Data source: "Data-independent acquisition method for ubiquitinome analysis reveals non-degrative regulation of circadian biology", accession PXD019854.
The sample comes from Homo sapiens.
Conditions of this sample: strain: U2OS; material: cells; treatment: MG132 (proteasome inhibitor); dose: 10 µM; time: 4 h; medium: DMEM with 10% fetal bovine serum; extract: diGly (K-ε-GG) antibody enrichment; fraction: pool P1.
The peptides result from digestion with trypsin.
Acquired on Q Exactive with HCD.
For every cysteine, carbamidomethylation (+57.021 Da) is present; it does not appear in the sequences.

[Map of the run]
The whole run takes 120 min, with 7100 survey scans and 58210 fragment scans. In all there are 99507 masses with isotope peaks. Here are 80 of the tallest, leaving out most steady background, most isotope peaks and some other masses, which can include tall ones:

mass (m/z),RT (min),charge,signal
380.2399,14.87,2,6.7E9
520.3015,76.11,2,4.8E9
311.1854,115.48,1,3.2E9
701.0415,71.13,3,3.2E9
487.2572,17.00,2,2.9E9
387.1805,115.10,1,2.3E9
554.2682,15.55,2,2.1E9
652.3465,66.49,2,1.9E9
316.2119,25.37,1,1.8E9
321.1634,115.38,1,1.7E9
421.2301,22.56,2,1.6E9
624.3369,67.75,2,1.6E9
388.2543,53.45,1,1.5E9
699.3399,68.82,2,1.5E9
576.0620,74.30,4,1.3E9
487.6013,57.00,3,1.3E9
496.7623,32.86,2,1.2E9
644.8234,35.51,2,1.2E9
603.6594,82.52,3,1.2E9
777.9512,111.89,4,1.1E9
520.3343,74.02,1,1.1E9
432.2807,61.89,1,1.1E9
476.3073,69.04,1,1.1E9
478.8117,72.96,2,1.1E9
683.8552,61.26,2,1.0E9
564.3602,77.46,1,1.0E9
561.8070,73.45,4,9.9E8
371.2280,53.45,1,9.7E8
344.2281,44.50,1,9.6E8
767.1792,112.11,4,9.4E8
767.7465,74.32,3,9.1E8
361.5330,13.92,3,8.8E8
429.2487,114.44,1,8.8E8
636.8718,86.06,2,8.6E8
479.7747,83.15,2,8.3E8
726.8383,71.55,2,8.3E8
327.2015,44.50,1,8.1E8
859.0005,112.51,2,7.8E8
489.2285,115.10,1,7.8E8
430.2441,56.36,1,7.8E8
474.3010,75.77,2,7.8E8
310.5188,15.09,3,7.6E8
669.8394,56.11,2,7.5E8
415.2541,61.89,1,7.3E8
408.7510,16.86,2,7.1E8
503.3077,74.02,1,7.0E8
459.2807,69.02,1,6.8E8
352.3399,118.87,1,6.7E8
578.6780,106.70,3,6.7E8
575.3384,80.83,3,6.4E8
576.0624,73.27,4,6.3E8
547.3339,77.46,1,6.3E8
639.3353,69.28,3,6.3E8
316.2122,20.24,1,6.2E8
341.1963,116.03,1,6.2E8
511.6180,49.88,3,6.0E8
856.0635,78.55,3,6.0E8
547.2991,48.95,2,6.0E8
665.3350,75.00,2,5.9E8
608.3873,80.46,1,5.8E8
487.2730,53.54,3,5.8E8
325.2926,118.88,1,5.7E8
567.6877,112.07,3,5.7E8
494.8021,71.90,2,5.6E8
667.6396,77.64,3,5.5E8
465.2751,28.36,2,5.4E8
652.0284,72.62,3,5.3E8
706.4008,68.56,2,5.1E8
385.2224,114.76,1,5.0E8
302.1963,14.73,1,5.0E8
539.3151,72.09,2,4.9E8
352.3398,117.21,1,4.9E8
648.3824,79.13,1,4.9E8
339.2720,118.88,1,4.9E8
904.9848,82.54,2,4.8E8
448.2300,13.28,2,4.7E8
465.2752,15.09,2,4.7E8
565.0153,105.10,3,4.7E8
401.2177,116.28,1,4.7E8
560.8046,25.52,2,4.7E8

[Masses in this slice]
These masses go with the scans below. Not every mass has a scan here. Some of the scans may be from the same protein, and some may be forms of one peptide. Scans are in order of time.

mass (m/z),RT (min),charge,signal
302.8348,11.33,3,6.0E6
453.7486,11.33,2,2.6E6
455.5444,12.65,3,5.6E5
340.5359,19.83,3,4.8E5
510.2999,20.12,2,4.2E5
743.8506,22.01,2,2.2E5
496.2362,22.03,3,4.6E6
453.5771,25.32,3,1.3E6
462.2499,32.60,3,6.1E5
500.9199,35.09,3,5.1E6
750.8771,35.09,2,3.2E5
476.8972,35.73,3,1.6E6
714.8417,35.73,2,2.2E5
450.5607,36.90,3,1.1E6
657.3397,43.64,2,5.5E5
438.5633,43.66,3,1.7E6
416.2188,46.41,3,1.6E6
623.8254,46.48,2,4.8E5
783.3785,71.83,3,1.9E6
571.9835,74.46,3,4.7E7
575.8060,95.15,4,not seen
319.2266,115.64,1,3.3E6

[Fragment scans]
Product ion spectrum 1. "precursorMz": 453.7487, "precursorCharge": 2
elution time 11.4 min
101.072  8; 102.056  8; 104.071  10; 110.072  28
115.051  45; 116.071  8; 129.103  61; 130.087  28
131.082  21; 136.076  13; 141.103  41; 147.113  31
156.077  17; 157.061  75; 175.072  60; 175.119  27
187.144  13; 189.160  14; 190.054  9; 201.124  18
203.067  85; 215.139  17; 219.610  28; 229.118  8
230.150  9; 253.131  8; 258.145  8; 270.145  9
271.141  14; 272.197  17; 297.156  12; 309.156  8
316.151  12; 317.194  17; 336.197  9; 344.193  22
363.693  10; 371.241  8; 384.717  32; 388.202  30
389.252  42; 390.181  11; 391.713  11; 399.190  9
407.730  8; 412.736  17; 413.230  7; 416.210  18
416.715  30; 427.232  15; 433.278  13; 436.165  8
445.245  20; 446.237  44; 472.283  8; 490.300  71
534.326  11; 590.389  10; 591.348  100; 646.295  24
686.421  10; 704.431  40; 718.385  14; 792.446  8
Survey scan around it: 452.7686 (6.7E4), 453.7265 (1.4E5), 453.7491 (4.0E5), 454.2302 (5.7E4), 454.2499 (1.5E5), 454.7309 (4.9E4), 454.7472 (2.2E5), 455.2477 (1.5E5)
Matched peaks: 147.113 (y1 +K), 389.252 (y2 +K[GG]), 490.300 (y3 +T), 591.348 (y4 +T), 704.431 (y5 +L), 203.067 (b2 +SD), 316.151 (b3 +L), 129.103 (y1-H2O), 130.087 (y1-NH3), 371.241 (y2-H2O), 686.421 (y5-H2O), 399.190 (b4-H2O), 175.072 (a2), 427.232 (internal-TTK[GG]-H2O), 445.245 (internal-TTK[GG])
Sequence: SDLTTK[GG]K (prob. 99%)
Protein: Ras-related protein Rab-1B (RAB1B, Q9H0U4) (or a close relative)

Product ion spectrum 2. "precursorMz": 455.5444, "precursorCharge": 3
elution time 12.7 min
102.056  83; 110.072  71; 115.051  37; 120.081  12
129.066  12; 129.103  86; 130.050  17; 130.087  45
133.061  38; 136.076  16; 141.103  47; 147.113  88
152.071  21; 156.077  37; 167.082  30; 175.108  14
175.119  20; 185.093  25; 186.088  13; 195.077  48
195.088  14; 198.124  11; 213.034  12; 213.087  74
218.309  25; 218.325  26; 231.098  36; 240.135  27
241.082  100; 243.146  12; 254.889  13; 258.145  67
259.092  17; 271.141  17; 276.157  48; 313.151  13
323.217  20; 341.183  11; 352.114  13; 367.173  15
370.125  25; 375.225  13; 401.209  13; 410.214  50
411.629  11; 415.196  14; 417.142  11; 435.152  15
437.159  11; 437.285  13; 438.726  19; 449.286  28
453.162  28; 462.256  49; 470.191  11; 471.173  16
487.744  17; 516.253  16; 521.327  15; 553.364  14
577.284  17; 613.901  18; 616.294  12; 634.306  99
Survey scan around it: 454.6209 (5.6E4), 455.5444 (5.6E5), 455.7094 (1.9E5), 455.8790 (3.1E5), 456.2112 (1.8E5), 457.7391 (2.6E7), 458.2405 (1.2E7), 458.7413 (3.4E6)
Matched peaks: 147.113 (y1 +K), 276.157 (y2 +E), 375.225 (y3 +V), 462.256 (y4 +S), 577.284 (y5 +D), 634.306 (y6 +G), 438.726 (y7²⁺ +K[GG]), 259.092 (b2 +EE), 129.103 (y1-H2O), 130.087 (y1-NH3), 258.145 (y2-H2O), 616.294 (y6-H2O), 241.082 (b2-H2O), 370.125 (b3-H2O), 471.173 (b4-H2O), 102.056 (a1), 231.098 (a2), 415.196 (internal-K[GG]GD)
Sequence: EEETK[GG]GDSVEK (prob. 99%)
Protein: Zinc finger CCCH domain-containing protein 14 (ZC3H14, Q6PJT7)

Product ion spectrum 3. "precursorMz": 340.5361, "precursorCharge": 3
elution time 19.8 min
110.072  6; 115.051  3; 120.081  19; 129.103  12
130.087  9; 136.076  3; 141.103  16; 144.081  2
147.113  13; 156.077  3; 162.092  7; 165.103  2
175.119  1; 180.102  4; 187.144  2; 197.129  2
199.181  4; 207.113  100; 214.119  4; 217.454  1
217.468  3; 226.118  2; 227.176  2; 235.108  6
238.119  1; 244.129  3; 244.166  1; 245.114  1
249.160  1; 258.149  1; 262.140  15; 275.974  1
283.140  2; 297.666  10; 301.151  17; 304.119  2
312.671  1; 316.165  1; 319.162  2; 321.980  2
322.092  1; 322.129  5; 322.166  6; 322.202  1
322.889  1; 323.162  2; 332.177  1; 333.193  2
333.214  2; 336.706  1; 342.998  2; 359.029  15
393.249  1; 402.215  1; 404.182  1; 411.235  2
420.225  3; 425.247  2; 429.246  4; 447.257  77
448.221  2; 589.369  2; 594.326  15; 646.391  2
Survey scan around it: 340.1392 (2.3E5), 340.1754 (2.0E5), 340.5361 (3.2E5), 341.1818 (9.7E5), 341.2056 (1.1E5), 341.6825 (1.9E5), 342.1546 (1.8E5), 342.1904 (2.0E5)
Matched peaks: 147.113 (y1 +K), 333.214 (y3 +SV), 646.391 (y5 +AK[GG]), 227.176 (b2 +IL), 129.103 (y1-H2O), 130.087 (y1-NH3), 199.181 (a2)
Sequence: ILM[Oxidation]AK[GG]SVK (prob. 90%)
Protein: Histone-arginine methyltransferase CARM1 (CARM1, Q86X55)

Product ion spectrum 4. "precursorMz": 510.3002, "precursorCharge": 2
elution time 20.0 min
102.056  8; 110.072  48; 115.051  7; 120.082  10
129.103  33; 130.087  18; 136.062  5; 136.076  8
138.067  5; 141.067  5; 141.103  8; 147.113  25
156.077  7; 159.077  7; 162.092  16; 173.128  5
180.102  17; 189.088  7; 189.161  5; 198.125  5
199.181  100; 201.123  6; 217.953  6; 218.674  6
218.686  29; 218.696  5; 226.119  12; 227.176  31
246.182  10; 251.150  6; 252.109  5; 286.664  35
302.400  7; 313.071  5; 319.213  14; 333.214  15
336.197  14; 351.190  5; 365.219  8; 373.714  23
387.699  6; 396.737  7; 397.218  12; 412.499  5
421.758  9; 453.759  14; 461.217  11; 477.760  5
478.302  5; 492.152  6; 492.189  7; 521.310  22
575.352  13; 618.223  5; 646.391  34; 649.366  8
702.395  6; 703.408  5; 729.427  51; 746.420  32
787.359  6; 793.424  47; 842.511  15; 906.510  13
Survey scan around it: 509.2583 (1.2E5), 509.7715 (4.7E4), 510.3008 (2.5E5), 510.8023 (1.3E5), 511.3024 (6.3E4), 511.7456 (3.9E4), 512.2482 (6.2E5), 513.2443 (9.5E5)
Same neutral mass as scan 3, at another charge and at about the same time. The peaks in common include that scan's b2, y1, y3 and y5.
Matched peaks: 147.113 (y1 +K), 246.182 (y2 +V), 333.214 (y3 +S), 575.352 (y4 +K[GG]), 646.391 (y5 +A), 793.424 (y6 +M[Oxidation]), 397.218 (y6²⁺), 906.510 (y7 +L), 453.759 (y7²⁺), 227.176 (b2 +IL), 129.103 (y1-H2O), 130.087 (y1-NH3), 729.427 (y6-CH4SO), 365.219 (y6-CH4SO²⁺), 842.511 (y7-CH4SO), 421.758 (y7-CH4SO²⁺), 199.181 (a2), 478.302 (precursor-CH4SO²⁺), 461.217 (internal-M[Oxidation]AK[GG])
Sequence: ILM[Oxidation]AK[GG]SVK (prob. 99%)
Protein: Histone-arginine methyltransferase CARM1 (CARM1, Q86X55)

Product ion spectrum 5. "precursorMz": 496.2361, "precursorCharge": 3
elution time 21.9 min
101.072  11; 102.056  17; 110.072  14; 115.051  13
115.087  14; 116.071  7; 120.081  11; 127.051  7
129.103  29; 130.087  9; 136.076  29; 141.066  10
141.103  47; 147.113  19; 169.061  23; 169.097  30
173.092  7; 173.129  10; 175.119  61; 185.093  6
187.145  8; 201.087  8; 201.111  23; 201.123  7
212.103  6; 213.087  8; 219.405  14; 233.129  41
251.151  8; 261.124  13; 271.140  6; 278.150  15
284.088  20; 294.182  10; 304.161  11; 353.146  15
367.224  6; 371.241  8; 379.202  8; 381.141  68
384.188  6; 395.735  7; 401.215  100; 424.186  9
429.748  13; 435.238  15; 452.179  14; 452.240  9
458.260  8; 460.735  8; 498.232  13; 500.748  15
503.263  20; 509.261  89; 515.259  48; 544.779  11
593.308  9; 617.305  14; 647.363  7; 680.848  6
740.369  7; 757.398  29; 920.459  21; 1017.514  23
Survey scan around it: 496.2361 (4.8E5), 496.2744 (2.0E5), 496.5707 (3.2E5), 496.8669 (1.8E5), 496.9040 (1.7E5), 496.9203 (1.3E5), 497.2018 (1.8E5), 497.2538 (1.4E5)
Matched peaks: 175.119 (y1 +R), 304.161 (y2 +E), 401.215 (y3 +P), 201.111 (y3²⁺), 515.259 (y4 +N), 757.398 (y5 +K[GG]), 379.202 (y5²⁺), 920.459 (y6 +Y), 460.735 (y6²⁺), 1017.514 (y7 +P), 509.261 (y7²⁺), 544.779 (y8²⁺ +A), 593.308 (y9²⁺ +P), 384.188 (y3-NH3), 498.232 (y4-NH3), 740.369 (y5-NH3), 500.748 (y7-NH3²⁺), 169.061 (b2-H2O), 284.088 (b3-H2O), 381.141 (b4-H2O), 452.179 (b5-H2O), 102.056 (a1), 141.103 (internal-PA-CO), 169.097 (internal-PA), 185.093 (internal-DP-CO), 212.103 (internal-NP), 213.087 (internal-DP), 233.129 (internal-PY-CO), 261.124 (internal-PY), 503.263 (internal-PYK[GG]), 617.305 (internal-PYK[GG]N), 136.076 (immonium Y)
Sequence: EGDPAPYK[GG]NPER (prob. 99%)
Protein: Platelet glycoprotein VI (GP6, Q9HCN6)

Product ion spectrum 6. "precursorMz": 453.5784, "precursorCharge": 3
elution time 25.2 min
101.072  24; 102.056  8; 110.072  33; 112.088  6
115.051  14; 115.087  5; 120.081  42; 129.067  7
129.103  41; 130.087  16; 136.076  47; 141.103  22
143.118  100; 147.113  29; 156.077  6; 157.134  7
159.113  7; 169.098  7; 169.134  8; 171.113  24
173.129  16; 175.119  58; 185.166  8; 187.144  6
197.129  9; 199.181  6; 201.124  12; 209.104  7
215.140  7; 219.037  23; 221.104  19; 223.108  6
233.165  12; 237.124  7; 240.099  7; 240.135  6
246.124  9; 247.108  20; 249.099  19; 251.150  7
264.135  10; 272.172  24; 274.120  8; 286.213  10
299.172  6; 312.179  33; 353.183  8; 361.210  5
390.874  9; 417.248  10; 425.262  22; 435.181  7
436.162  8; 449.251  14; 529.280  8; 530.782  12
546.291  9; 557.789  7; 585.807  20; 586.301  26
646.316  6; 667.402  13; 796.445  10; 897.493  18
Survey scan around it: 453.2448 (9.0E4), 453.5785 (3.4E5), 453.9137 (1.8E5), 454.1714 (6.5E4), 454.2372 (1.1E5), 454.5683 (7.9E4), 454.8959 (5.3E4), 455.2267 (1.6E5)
Matched peaks: 175.119 (y1 +R), 312.179 (y2 +H), 425.262 (y3 +L), 667.402 (y4 +K[GG]), 796.445 (y5 +E), 897.493 (y6 +T), 449.251 (y6²⁺), 530.782 (y7²⁺ +Y), 171.113 (b2 +AV), 299.172 (b3 +Q), 585.807 (y8-H2O²⁺), 586.301 (y8-NH3²⁺), 143.118 (a2), 251.150 (internal-LH), 101.072 (immonium Q), 102.056 (immonium E), 110.072 (immonium H), 112.088 (immonium R-NH3), 136.076 (immonium Y)
Sequence: AVQYTEK[GG]LHR (prob. 99%)
Protein: Mitochondrial import inner membrane translocase subunit Tim21 (TIMM21, Q9BVV7)

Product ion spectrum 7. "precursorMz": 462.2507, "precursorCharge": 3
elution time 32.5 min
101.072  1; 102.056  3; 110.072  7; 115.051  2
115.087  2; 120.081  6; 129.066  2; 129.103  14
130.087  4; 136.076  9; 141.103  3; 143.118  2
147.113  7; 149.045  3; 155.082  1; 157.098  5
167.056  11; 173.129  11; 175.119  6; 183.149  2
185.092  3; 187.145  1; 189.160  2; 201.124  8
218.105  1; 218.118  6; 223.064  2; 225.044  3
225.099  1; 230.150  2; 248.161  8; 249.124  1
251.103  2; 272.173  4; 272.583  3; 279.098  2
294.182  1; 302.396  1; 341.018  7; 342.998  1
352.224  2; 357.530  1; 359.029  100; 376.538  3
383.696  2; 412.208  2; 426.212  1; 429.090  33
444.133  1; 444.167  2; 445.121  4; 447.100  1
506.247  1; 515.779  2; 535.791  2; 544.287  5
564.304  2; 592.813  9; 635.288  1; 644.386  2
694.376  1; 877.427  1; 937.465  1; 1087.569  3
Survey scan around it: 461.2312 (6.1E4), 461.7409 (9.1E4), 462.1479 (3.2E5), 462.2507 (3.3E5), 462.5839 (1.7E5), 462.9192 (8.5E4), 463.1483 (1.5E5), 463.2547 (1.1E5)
Matched peaks: 147.113 (y1 +K), 248.161 (y2 +T), 506.247 (y4 +EE), 635.288 (y5 +E), 877.427 (y6 +K[GG]), 1087.569 (y8 +PI), 544.287 (y8²⁺), 592.813 (y9²⁺ +P), 201.124 (b2 +IS), 129.103 (y1-H2O), 130.087 (y1-NH3), 230.150 (y2-H2O), 173.129 (a2), 102.056 (immonium E)
Sequence: ISPPIK[GG]EEETK (prob. 99%)
Protein: Zinc finger CCCH domain-containing protein 14 (ZC3H14, Q6PJT7)

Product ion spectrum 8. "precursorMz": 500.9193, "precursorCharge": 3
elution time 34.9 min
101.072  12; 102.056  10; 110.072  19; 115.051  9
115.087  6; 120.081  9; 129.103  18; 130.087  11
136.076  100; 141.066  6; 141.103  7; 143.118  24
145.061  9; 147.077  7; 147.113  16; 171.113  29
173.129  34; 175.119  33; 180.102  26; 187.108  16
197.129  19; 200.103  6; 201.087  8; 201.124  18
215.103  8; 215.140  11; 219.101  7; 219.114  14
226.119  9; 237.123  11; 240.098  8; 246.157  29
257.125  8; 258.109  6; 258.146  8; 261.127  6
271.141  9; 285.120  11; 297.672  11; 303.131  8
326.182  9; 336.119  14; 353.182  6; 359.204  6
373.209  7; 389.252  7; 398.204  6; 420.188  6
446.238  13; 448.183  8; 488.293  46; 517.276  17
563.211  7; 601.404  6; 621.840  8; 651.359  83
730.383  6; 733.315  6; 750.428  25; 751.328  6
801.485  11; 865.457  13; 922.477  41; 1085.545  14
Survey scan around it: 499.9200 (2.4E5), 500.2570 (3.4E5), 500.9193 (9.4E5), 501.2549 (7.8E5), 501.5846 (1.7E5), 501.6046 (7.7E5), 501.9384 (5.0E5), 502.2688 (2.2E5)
Matched peaks: 175.119 (y1 +R), 246.157 (y2 +A), 488.293 (y3 +K[GG]), 651.359 (y4 +Y), 326.182 (y4²⁺), 750.428 (y5 +V), 865.457 (y6 +D), 922.477 (y7 +G), 1085.545 (y8 +Y), 171.113 (b2 +IG), 258.146 (b3 +S), 751.328 (b8), 398.204 (b5-H2O), 733.315 (b8-H2O), 143.118 (a2), 145.061 (internal-GS), 187.108 (internal-DV-CO), 215.103 (internal-DV), 303.131 (internal-GSGT), 336.119 (internal-YGD), 136.076 (immonium Y)
Sequence: IGSGTYGDVYK[GG]AR (prob. 99%)
Protein: Mitogen-activated protein kinase kinase kinase kinase 3 (MAP4K3, Q8IVH8)

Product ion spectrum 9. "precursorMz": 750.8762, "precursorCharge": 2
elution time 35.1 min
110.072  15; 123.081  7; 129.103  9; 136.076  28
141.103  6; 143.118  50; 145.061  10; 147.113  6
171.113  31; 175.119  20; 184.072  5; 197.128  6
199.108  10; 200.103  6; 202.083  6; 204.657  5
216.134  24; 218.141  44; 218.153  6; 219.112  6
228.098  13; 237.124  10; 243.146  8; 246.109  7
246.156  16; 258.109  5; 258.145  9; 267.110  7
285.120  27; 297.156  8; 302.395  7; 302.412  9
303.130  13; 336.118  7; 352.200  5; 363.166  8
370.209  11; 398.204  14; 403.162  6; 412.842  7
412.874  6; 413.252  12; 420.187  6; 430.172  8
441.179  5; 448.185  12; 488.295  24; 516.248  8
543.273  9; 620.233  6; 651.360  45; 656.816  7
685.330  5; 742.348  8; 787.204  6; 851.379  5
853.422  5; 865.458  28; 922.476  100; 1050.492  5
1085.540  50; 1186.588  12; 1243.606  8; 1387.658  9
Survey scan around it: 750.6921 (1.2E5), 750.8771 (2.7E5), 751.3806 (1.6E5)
Same neutral mass as scan 8, at another charge and at about the same time. The peaks in common include that scan's b3, y1, y2, y3, y4, y6, y7 and y8.
Matched peaks: 175.119 (y1 +R), 246.156 (y2 +A), 488.295 (y3 +K[GG]), 651.360 (y4 +Y), 865.458 (y6 +DV), 922.476 (y7 +G), 1085.540 (y8 +Y), 543.273 (y8²⁺), 1186.588 (y9 +T), 1243.606 (y10 +G), 1387.658 (y12 +GS), 171.113 (b2 +IG), 258.145 (b3 +S), 656.816 (y11-H2O²⁺), 685.330 (y12-H2O²⁺), 297.156 (b4-H2O), 398.204 (b5-H2O), 143.118 (a2), 145.061 (internal-GS), 184.072 (internal-GSG-H2O), 202.083 (internal-GSG), 228.098 (internal-SGT-H2O), 246.109 (internal-SGT), 303.130 (internal-GSGT), 336.118 (internal-YGD), 136.076 (immonium Y)
Sequence: IGSGTYGDVYK[GG]AR (prob. 99%)
Protein: Mitogen-activated protein kinase kinase kinase kinase 3 (MAP4K3, Q8IVH8)

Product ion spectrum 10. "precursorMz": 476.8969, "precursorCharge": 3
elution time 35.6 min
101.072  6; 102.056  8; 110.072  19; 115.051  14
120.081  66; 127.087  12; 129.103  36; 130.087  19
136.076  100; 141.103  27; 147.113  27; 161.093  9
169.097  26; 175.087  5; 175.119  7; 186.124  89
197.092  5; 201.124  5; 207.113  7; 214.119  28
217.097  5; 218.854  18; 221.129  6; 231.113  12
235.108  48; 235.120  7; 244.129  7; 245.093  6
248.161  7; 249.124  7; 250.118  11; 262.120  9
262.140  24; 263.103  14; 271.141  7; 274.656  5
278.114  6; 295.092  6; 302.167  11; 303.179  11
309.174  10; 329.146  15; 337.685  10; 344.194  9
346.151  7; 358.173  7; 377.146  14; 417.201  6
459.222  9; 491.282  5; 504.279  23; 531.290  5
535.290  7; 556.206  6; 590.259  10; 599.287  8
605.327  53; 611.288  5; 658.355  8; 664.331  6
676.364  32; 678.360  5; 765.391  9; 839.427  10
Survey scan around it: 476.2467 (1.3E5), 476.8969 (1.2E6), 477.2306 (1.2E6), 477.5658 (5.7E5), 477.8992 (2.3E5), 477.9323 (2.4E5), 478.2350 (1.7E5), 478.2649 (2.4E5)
Matched peaks: 147.113 (y1 +K), 262.140 (y2 +D), 504.279 (y3 +K[GG]), 605.327 (y4 +T), 676.364 (y5 +A), 839.427 (y6 +Y), 214.119 (b2 +NV), 329.146 (b3 +D), 590.259 (b5 +FN), 129.103 (y1-H2O), 130.087 (y1-NH3), 244.129 (y2-H2O), 658.355 (y5-H2O), 599.287 (y9-H2O²⁺), 197.092 (b2-NH3), 186.124 (a2), 207.113 (internal-YA-CO), 235.108 (internal-YA), 250.118 (internal-NY-CO), 262.120 (internal-FN), 263.103 (internal-DF), 278.114 (internal-NY), 344.194 (internal-TK[GG]), 358.173 (internal-K[GG]D), 377.146 (internal-DFN), 459.222 (internal-TK[GG]D), 120.081 (immonium F), 136.076 (immonium Y)
Sequence: NVDFNYATK[GG]DK (prob. 99%)
Protein: Ataxin-2-like protein (ATXN2L, Q8WWM7)

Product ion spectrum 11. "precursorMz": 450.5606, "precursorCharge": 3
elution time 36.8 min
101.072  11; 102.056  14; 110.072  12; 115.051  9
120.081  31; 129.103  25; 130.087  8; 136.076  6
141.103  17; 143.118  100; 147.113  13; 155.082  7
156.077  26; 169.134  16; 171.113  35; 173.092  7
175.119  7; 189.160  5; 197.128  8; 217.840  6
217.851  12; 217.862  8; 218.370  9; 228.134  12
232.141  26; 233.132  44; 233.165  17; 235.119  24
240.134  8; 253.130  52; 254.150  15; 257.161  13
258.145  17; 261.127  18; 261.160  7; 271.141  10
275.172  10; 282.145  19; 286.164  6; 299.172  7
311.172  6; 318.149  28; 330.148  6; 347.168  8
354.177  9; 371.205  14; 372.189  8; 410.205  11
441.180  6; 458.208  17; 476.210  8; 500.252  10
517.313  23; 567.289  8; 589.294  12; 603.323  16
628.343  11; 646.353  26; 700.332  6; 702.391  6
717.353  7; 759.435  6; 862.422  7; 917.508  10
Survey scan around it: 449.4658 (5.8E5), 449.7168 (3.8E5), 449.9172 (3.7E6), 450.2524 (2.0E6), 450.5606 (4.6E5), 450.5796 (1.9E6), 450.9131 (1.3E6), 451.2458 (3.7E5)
Matched peaks: 175.119 (y1 +R), 603.323 (y4 +GEK[GG]), 702.391 (y5 +V), 862.422 (y6 +C), 171.113 (b2 +GL), 143.118 (a2), 102.056 (immonium E)
Sequence: GLLGM[Oxidation]CVGEK[GG]R (prob. 99%)
Protein: Peptidyl-prolyl cis-trans isomerase FKBP9 (FKBP9, O95302)

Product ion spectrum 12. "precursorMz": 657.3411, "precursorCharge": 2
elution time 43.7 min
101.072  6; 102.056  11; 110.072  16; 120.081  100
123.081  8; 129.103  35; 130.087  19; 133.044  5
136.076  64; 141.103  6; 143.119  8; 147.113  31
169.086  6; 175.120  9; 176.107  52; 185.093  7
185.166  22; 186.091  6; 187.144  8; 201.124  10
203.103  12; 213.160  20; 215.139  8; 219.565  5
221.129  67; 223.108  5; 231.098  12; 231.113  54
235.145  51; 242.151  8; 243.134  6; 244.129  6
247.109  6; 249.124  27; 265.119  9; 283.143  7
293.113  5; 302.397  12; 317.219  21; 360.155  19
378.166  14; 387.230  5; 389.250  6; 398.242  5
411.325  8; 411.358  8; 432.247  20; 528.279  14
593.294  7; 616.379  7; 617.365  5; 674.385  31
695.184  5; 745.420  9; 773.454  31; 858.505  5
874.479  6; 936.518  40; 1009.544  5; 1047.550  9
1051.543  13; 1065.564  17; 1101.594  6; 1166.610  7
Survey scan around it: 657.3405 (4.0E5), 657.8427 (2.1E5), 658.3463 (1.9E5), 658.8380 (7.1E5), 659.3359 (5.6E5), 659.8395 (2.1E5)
Matched peaks: 147.113 (y1 +K), 317.219 (y3 +GL), 432.247 (y4 +D), 674.385 (y5 +K[GG]), 773.454 (y6 +V), 387.230 (y6²⁺), 936.518 (y7 +Y), 1065.564 (y8 +E), 1166.610 (y9 +T), 249.124 (b2 +FT), 378.166 (b3 +E), 129.103 (y1-H2O), 130.087 (y1-NH3), 1047.550 (y8-H2O), 231.113 (b2-H2O), 360.155 (b3-H2O), 221.129 (a2), 203.103 (internal-TE-CO), 231.098 (internal-TE), 265.119 (internal-EY-CO), 293.113 (internal-EY), 528.279 (internal-K[GG]DGL), 102.056 (immonium E), 120.081 (immonium F), 136.076 (immonium Y)
Sequence: FTEYVK[GG]DGLK (prob. 99%)
Protein: Mitochondrial import inner membrane translocase subunit Tim21 (TIMM21, Q9BVV7)

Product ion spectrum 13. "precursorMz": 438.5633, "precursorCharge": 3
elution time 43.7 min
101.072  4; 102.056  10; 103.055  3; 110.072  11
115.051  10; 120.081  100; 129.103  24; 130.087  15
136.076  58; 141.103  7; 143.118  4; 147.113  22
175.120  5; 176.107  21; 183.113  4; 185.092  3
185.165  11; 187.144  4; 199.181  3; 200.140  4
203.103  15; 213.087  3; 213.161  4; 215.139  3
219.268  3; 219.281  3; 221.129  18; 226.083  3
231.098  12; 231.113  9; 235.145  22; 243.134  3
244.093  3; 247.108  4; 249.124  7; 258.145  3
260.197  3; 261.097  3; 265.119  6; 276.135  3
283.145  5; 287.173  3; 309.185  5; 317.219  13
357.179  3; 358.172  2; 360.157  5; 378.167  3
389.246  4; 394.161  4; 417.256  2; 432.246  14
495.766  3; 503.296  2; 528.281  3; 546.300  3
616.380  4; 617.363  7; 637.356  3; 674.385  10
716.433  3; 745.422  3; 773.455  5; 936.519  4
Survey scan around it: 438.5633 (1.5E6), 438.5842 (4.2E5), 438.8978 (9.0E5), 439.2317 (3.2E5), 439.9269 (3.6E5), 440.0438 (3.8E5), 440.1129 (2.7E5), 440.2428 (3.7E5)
Same neutral mass as scan 12, in a different charge state and at about the same time. Shared peaks include that scan's b2, b3, y1, y3, y4, y5, y6 and y7.
Matched peaks: 147.113 (y1 +K), 260.197 (y2 +L), 317.219 (y3 +G), 432.246 (y4 +D), 674.385 (y5 +K[GG]), 773.455 (y6 +V), 936.519 (y7 +Y), 249.124 (b2 +FT), 378.167 (b3 +E), 129.103 (y1-H2O), 130.087 (y1-NH3), 231.113 (b2-H2O), 360.157 (b3-H2O), 221.129 (a2), 203.103 (internal-TE-CO), 213.087 (internal-TE-H2O), 231.098 (internal-TE), 358.172 (internal-K[GG]D), 394.161 (internal-TEY), 528.281 (internal-K[GG]DGL), 102.056 (immonium E), 120.081 (immonium F), 136.076 (immonium Y)
Sequence: FTEYVK[GG]DGLK (prob. 99%)
Protein: Mitochondrial import inner membrane translocase subunit Tim21 (TIMM21, Q9BVV7)

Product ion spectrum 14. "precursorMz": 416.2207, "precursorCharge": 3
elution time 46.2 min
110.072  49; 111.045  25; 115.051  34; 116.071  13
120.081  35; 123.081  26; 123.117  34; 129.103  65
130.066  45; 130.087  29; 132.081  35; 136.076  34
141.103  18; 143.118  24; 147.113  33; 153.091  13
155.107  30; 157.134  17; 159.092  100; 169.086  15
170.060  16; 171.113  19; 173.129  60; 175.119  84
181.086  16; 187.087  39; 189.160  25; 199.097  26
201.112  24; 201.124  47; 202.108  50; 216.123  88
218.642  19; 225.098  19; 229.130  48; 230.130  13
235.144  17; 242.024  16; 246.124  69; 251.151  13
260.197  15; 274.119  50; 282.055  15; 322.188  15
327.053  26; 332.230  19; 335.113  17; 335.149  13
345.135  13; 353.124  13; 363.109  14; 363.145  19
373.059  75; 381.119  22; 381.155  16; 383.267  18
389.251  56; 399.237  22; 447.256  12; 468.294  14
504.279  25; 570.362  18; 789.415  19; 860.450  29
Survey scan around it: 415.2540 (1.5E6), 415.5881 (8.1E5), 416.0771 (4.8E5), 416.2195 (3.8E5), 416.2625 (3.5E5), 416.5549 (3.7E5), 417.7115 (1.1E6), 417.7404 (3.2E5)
Matched peaks: 147.113 (y1 +K), 389.251 (y2 +K[GG]), 504.279 (y3 +D), 789.415 (y6 +GDL), 860.450 (y7 +A), 201.124 (b2 +IS), 129.103 (y1-H2O), 130.087 (y1-NH3), 173.129 (a2), 159.092 (immonium W)
Sequence: ISWAGDLDK[GG]K (prob. 90%)
Protein: Myelin protein zero-like protein 1 (MPZL1, O95297)

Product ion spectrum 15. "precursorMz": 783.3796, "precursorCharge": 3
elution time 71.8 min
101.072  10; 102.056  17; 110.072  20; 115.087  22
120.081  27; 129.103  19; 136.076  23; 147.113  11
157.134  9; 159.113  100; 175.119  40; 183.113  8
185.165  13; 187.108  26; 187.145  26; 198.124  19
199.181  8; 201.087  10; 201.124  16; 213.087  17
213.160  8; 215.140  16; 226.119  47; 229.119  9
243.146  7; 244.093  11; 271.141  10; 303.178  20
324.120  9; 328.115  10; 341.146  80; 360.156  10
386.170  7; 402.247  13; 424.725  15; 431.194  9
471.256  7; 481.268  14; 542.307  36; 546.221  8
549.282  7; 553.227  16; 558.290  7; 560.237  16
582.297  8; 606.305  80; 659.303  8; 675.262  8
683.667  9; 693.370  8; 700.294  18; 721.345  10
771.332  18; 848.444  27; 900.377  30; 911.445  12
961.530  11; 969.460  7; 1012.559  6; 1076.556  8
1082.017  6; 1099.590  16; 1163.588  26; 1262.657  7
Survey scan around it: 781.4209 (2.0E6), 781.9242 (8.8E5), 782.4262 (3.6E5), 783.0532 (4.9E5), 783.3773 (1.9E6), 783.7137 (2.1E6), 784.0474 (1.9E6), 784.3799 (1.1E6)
Matched peaks: 175.119 (y1 +R), 303.178 (y2 +Q), 402.247 (y3 +V), 549.282 (y4 +M[Oxidation]), 606.305 (y5 +G), 848.444 (y6 +K[GG]), 424.725 (y6²⁺), 961.530 (y7 +L), 481.268 (y7²⁺), 1076.556 (y8 +D), 1163.588 (y9 +S), 582.297 (y9²⁺), 1262.657 (y10 +V), 911.445 (y15²⁺), 721.345 (y18³⁺ +PQD), 187.108 (b2 +SV), 542.307 (y5-CH4SO), 1012.559 (y8-CH4SO), 1099.590 (y9-CH4SO), 159.113 (a2), 328.115 (internal-DPD), 341.146 (internal-PQD), 360.156 (internal-PDF), 431.194 (internal-PDFA), 471.256 (internal-DLK[GG]), 553.227 (internal-PQDPD), 558.290 (internal-SDLK[GG]), 560.237 (internal-PDFAE), 659.303 (internal-PDFAEV), 700.294 (internal-PQDPDF), 101.072 (immonium Q), 102.056 (immonium E), 120.081 (immonium F)
Sequence: SVPQDPDFAEVSDLK[GG]GM[Oxidation]VQR (prob. 99%)
Protein: Zinc finger protein with KRAB and SCAN domains 5 (ZKSCAN5, Q9Y2L8)

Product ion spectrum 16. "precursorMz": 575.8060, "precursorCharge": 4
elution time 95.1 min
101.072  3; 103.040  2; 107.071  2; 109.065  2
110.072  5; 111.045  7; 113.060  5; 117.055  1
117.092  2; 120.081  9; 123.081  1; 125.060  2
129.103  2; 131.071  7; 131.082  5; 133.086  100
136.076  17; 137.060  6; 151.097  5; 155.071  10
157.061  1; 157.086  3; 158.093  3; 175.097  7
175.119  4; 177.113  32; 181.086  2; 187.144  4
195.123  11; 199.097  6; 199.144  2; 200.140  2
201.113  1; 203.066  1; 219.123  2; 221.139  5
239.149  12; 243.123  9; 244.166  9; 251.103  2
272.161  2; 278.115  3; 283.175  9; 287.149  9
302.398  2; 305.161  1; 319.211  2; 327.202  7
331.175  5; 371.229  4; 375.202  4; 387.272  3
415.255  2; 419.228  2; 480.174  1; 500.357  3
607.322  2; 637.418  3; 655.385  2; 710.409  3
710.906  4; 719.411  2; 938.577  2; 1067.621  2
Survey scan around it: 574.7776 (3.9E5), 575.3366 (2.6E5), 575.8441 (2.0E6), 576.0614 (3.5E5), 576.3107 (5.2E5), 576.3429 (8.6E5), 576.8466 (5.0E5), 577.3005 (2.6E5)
Matched peaks: no ion series assigned
Sequence: no reliable match

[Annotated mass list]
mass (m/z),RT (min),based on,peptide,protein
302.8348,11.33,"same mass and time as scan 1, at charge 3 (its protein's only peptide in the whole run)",SDLTTK[GG]K,RAB1B (or a close relative) (rests on one peptide)
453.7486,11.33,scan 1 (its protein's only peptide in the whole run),SDLTTK[GG]K,RAB1B (or a close relative) (rests on one peptide)
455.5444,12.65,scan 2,EEETK[GG]GDSVEK,ZC3H14
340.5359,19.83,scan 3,ILM[Oxidation]AK[GG]SVK,CARM1
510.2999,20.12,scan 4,ILM[Oxidation]AK[GG]SVK,CARM1
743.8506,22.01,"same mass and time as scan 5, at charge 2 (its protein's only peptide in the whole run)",EGDPAPYK[GG]NPER,GP6 (rests on one peptide)
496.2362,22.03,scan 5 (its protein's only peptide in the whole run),EGDPAPYK[GG]NPER,GP6 (rests on one peptide)
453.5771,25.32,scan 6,AVQYTEK[GG]LHR,TIMM21
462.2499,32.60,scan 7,ISPPIK[GG]EEETK,ZC3H14
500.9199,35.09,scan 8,IGSGTYGDVYK[GG]AR,MAP4K3
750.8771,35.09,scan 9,IGSGTYGDVYK[GG]AR,MAP4K3
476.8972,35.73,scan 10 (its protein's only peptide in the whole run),NVDFNYATK[GG]DK,ATXN2L (rests on one peptide)
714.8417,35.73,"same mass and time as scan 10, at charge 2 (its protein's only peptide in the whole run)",NVDFNYATK[GG]DK,ATXN2L (rests on one peptide)
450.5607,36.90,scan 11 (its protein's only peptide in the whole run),GLLGM[Oxidation]CVGEK[GG]R,FKBP9 (rests on one peptide)
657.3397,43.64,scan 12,FTEYVK[GG]DGLK,TIMM21
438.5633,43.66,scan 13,FTEYVK[GG]DGLK,TIMM21
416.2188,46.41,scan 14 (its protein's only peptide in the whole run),ISWAGDLDK[GG]K,MPZL1 (rests on one peptide)
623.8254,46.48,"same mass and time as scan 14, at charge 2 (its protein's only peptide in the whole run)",ISWAGDLDK[GG]K,MPZL1 (rests on one peptide)
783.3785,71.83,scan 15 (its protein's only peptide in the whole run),SVPQDPDFAEVSDLK[GG]GM[Oxidation]VQR,ZKSCAN5 (rests on one peptide)
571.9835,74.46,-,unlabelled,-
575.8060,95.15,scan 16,unlabelled,-
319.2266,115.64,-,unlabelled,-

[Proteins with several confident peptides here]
- Scans 2 and 7: 2 peptides of Zinc finger CCCH domain-containing protein 14 (ZC3H14, Q6PJT7). These scans cover residues 408-424 of its 736 residues.
- Scans 6, 12 and 13: 2 peptides of Mitochondrial import inner membrane translocase subunit Tim21 (TIMM21, Q9BVV7). These scans cover residues 8-17 and 180-189 of its 248 residues.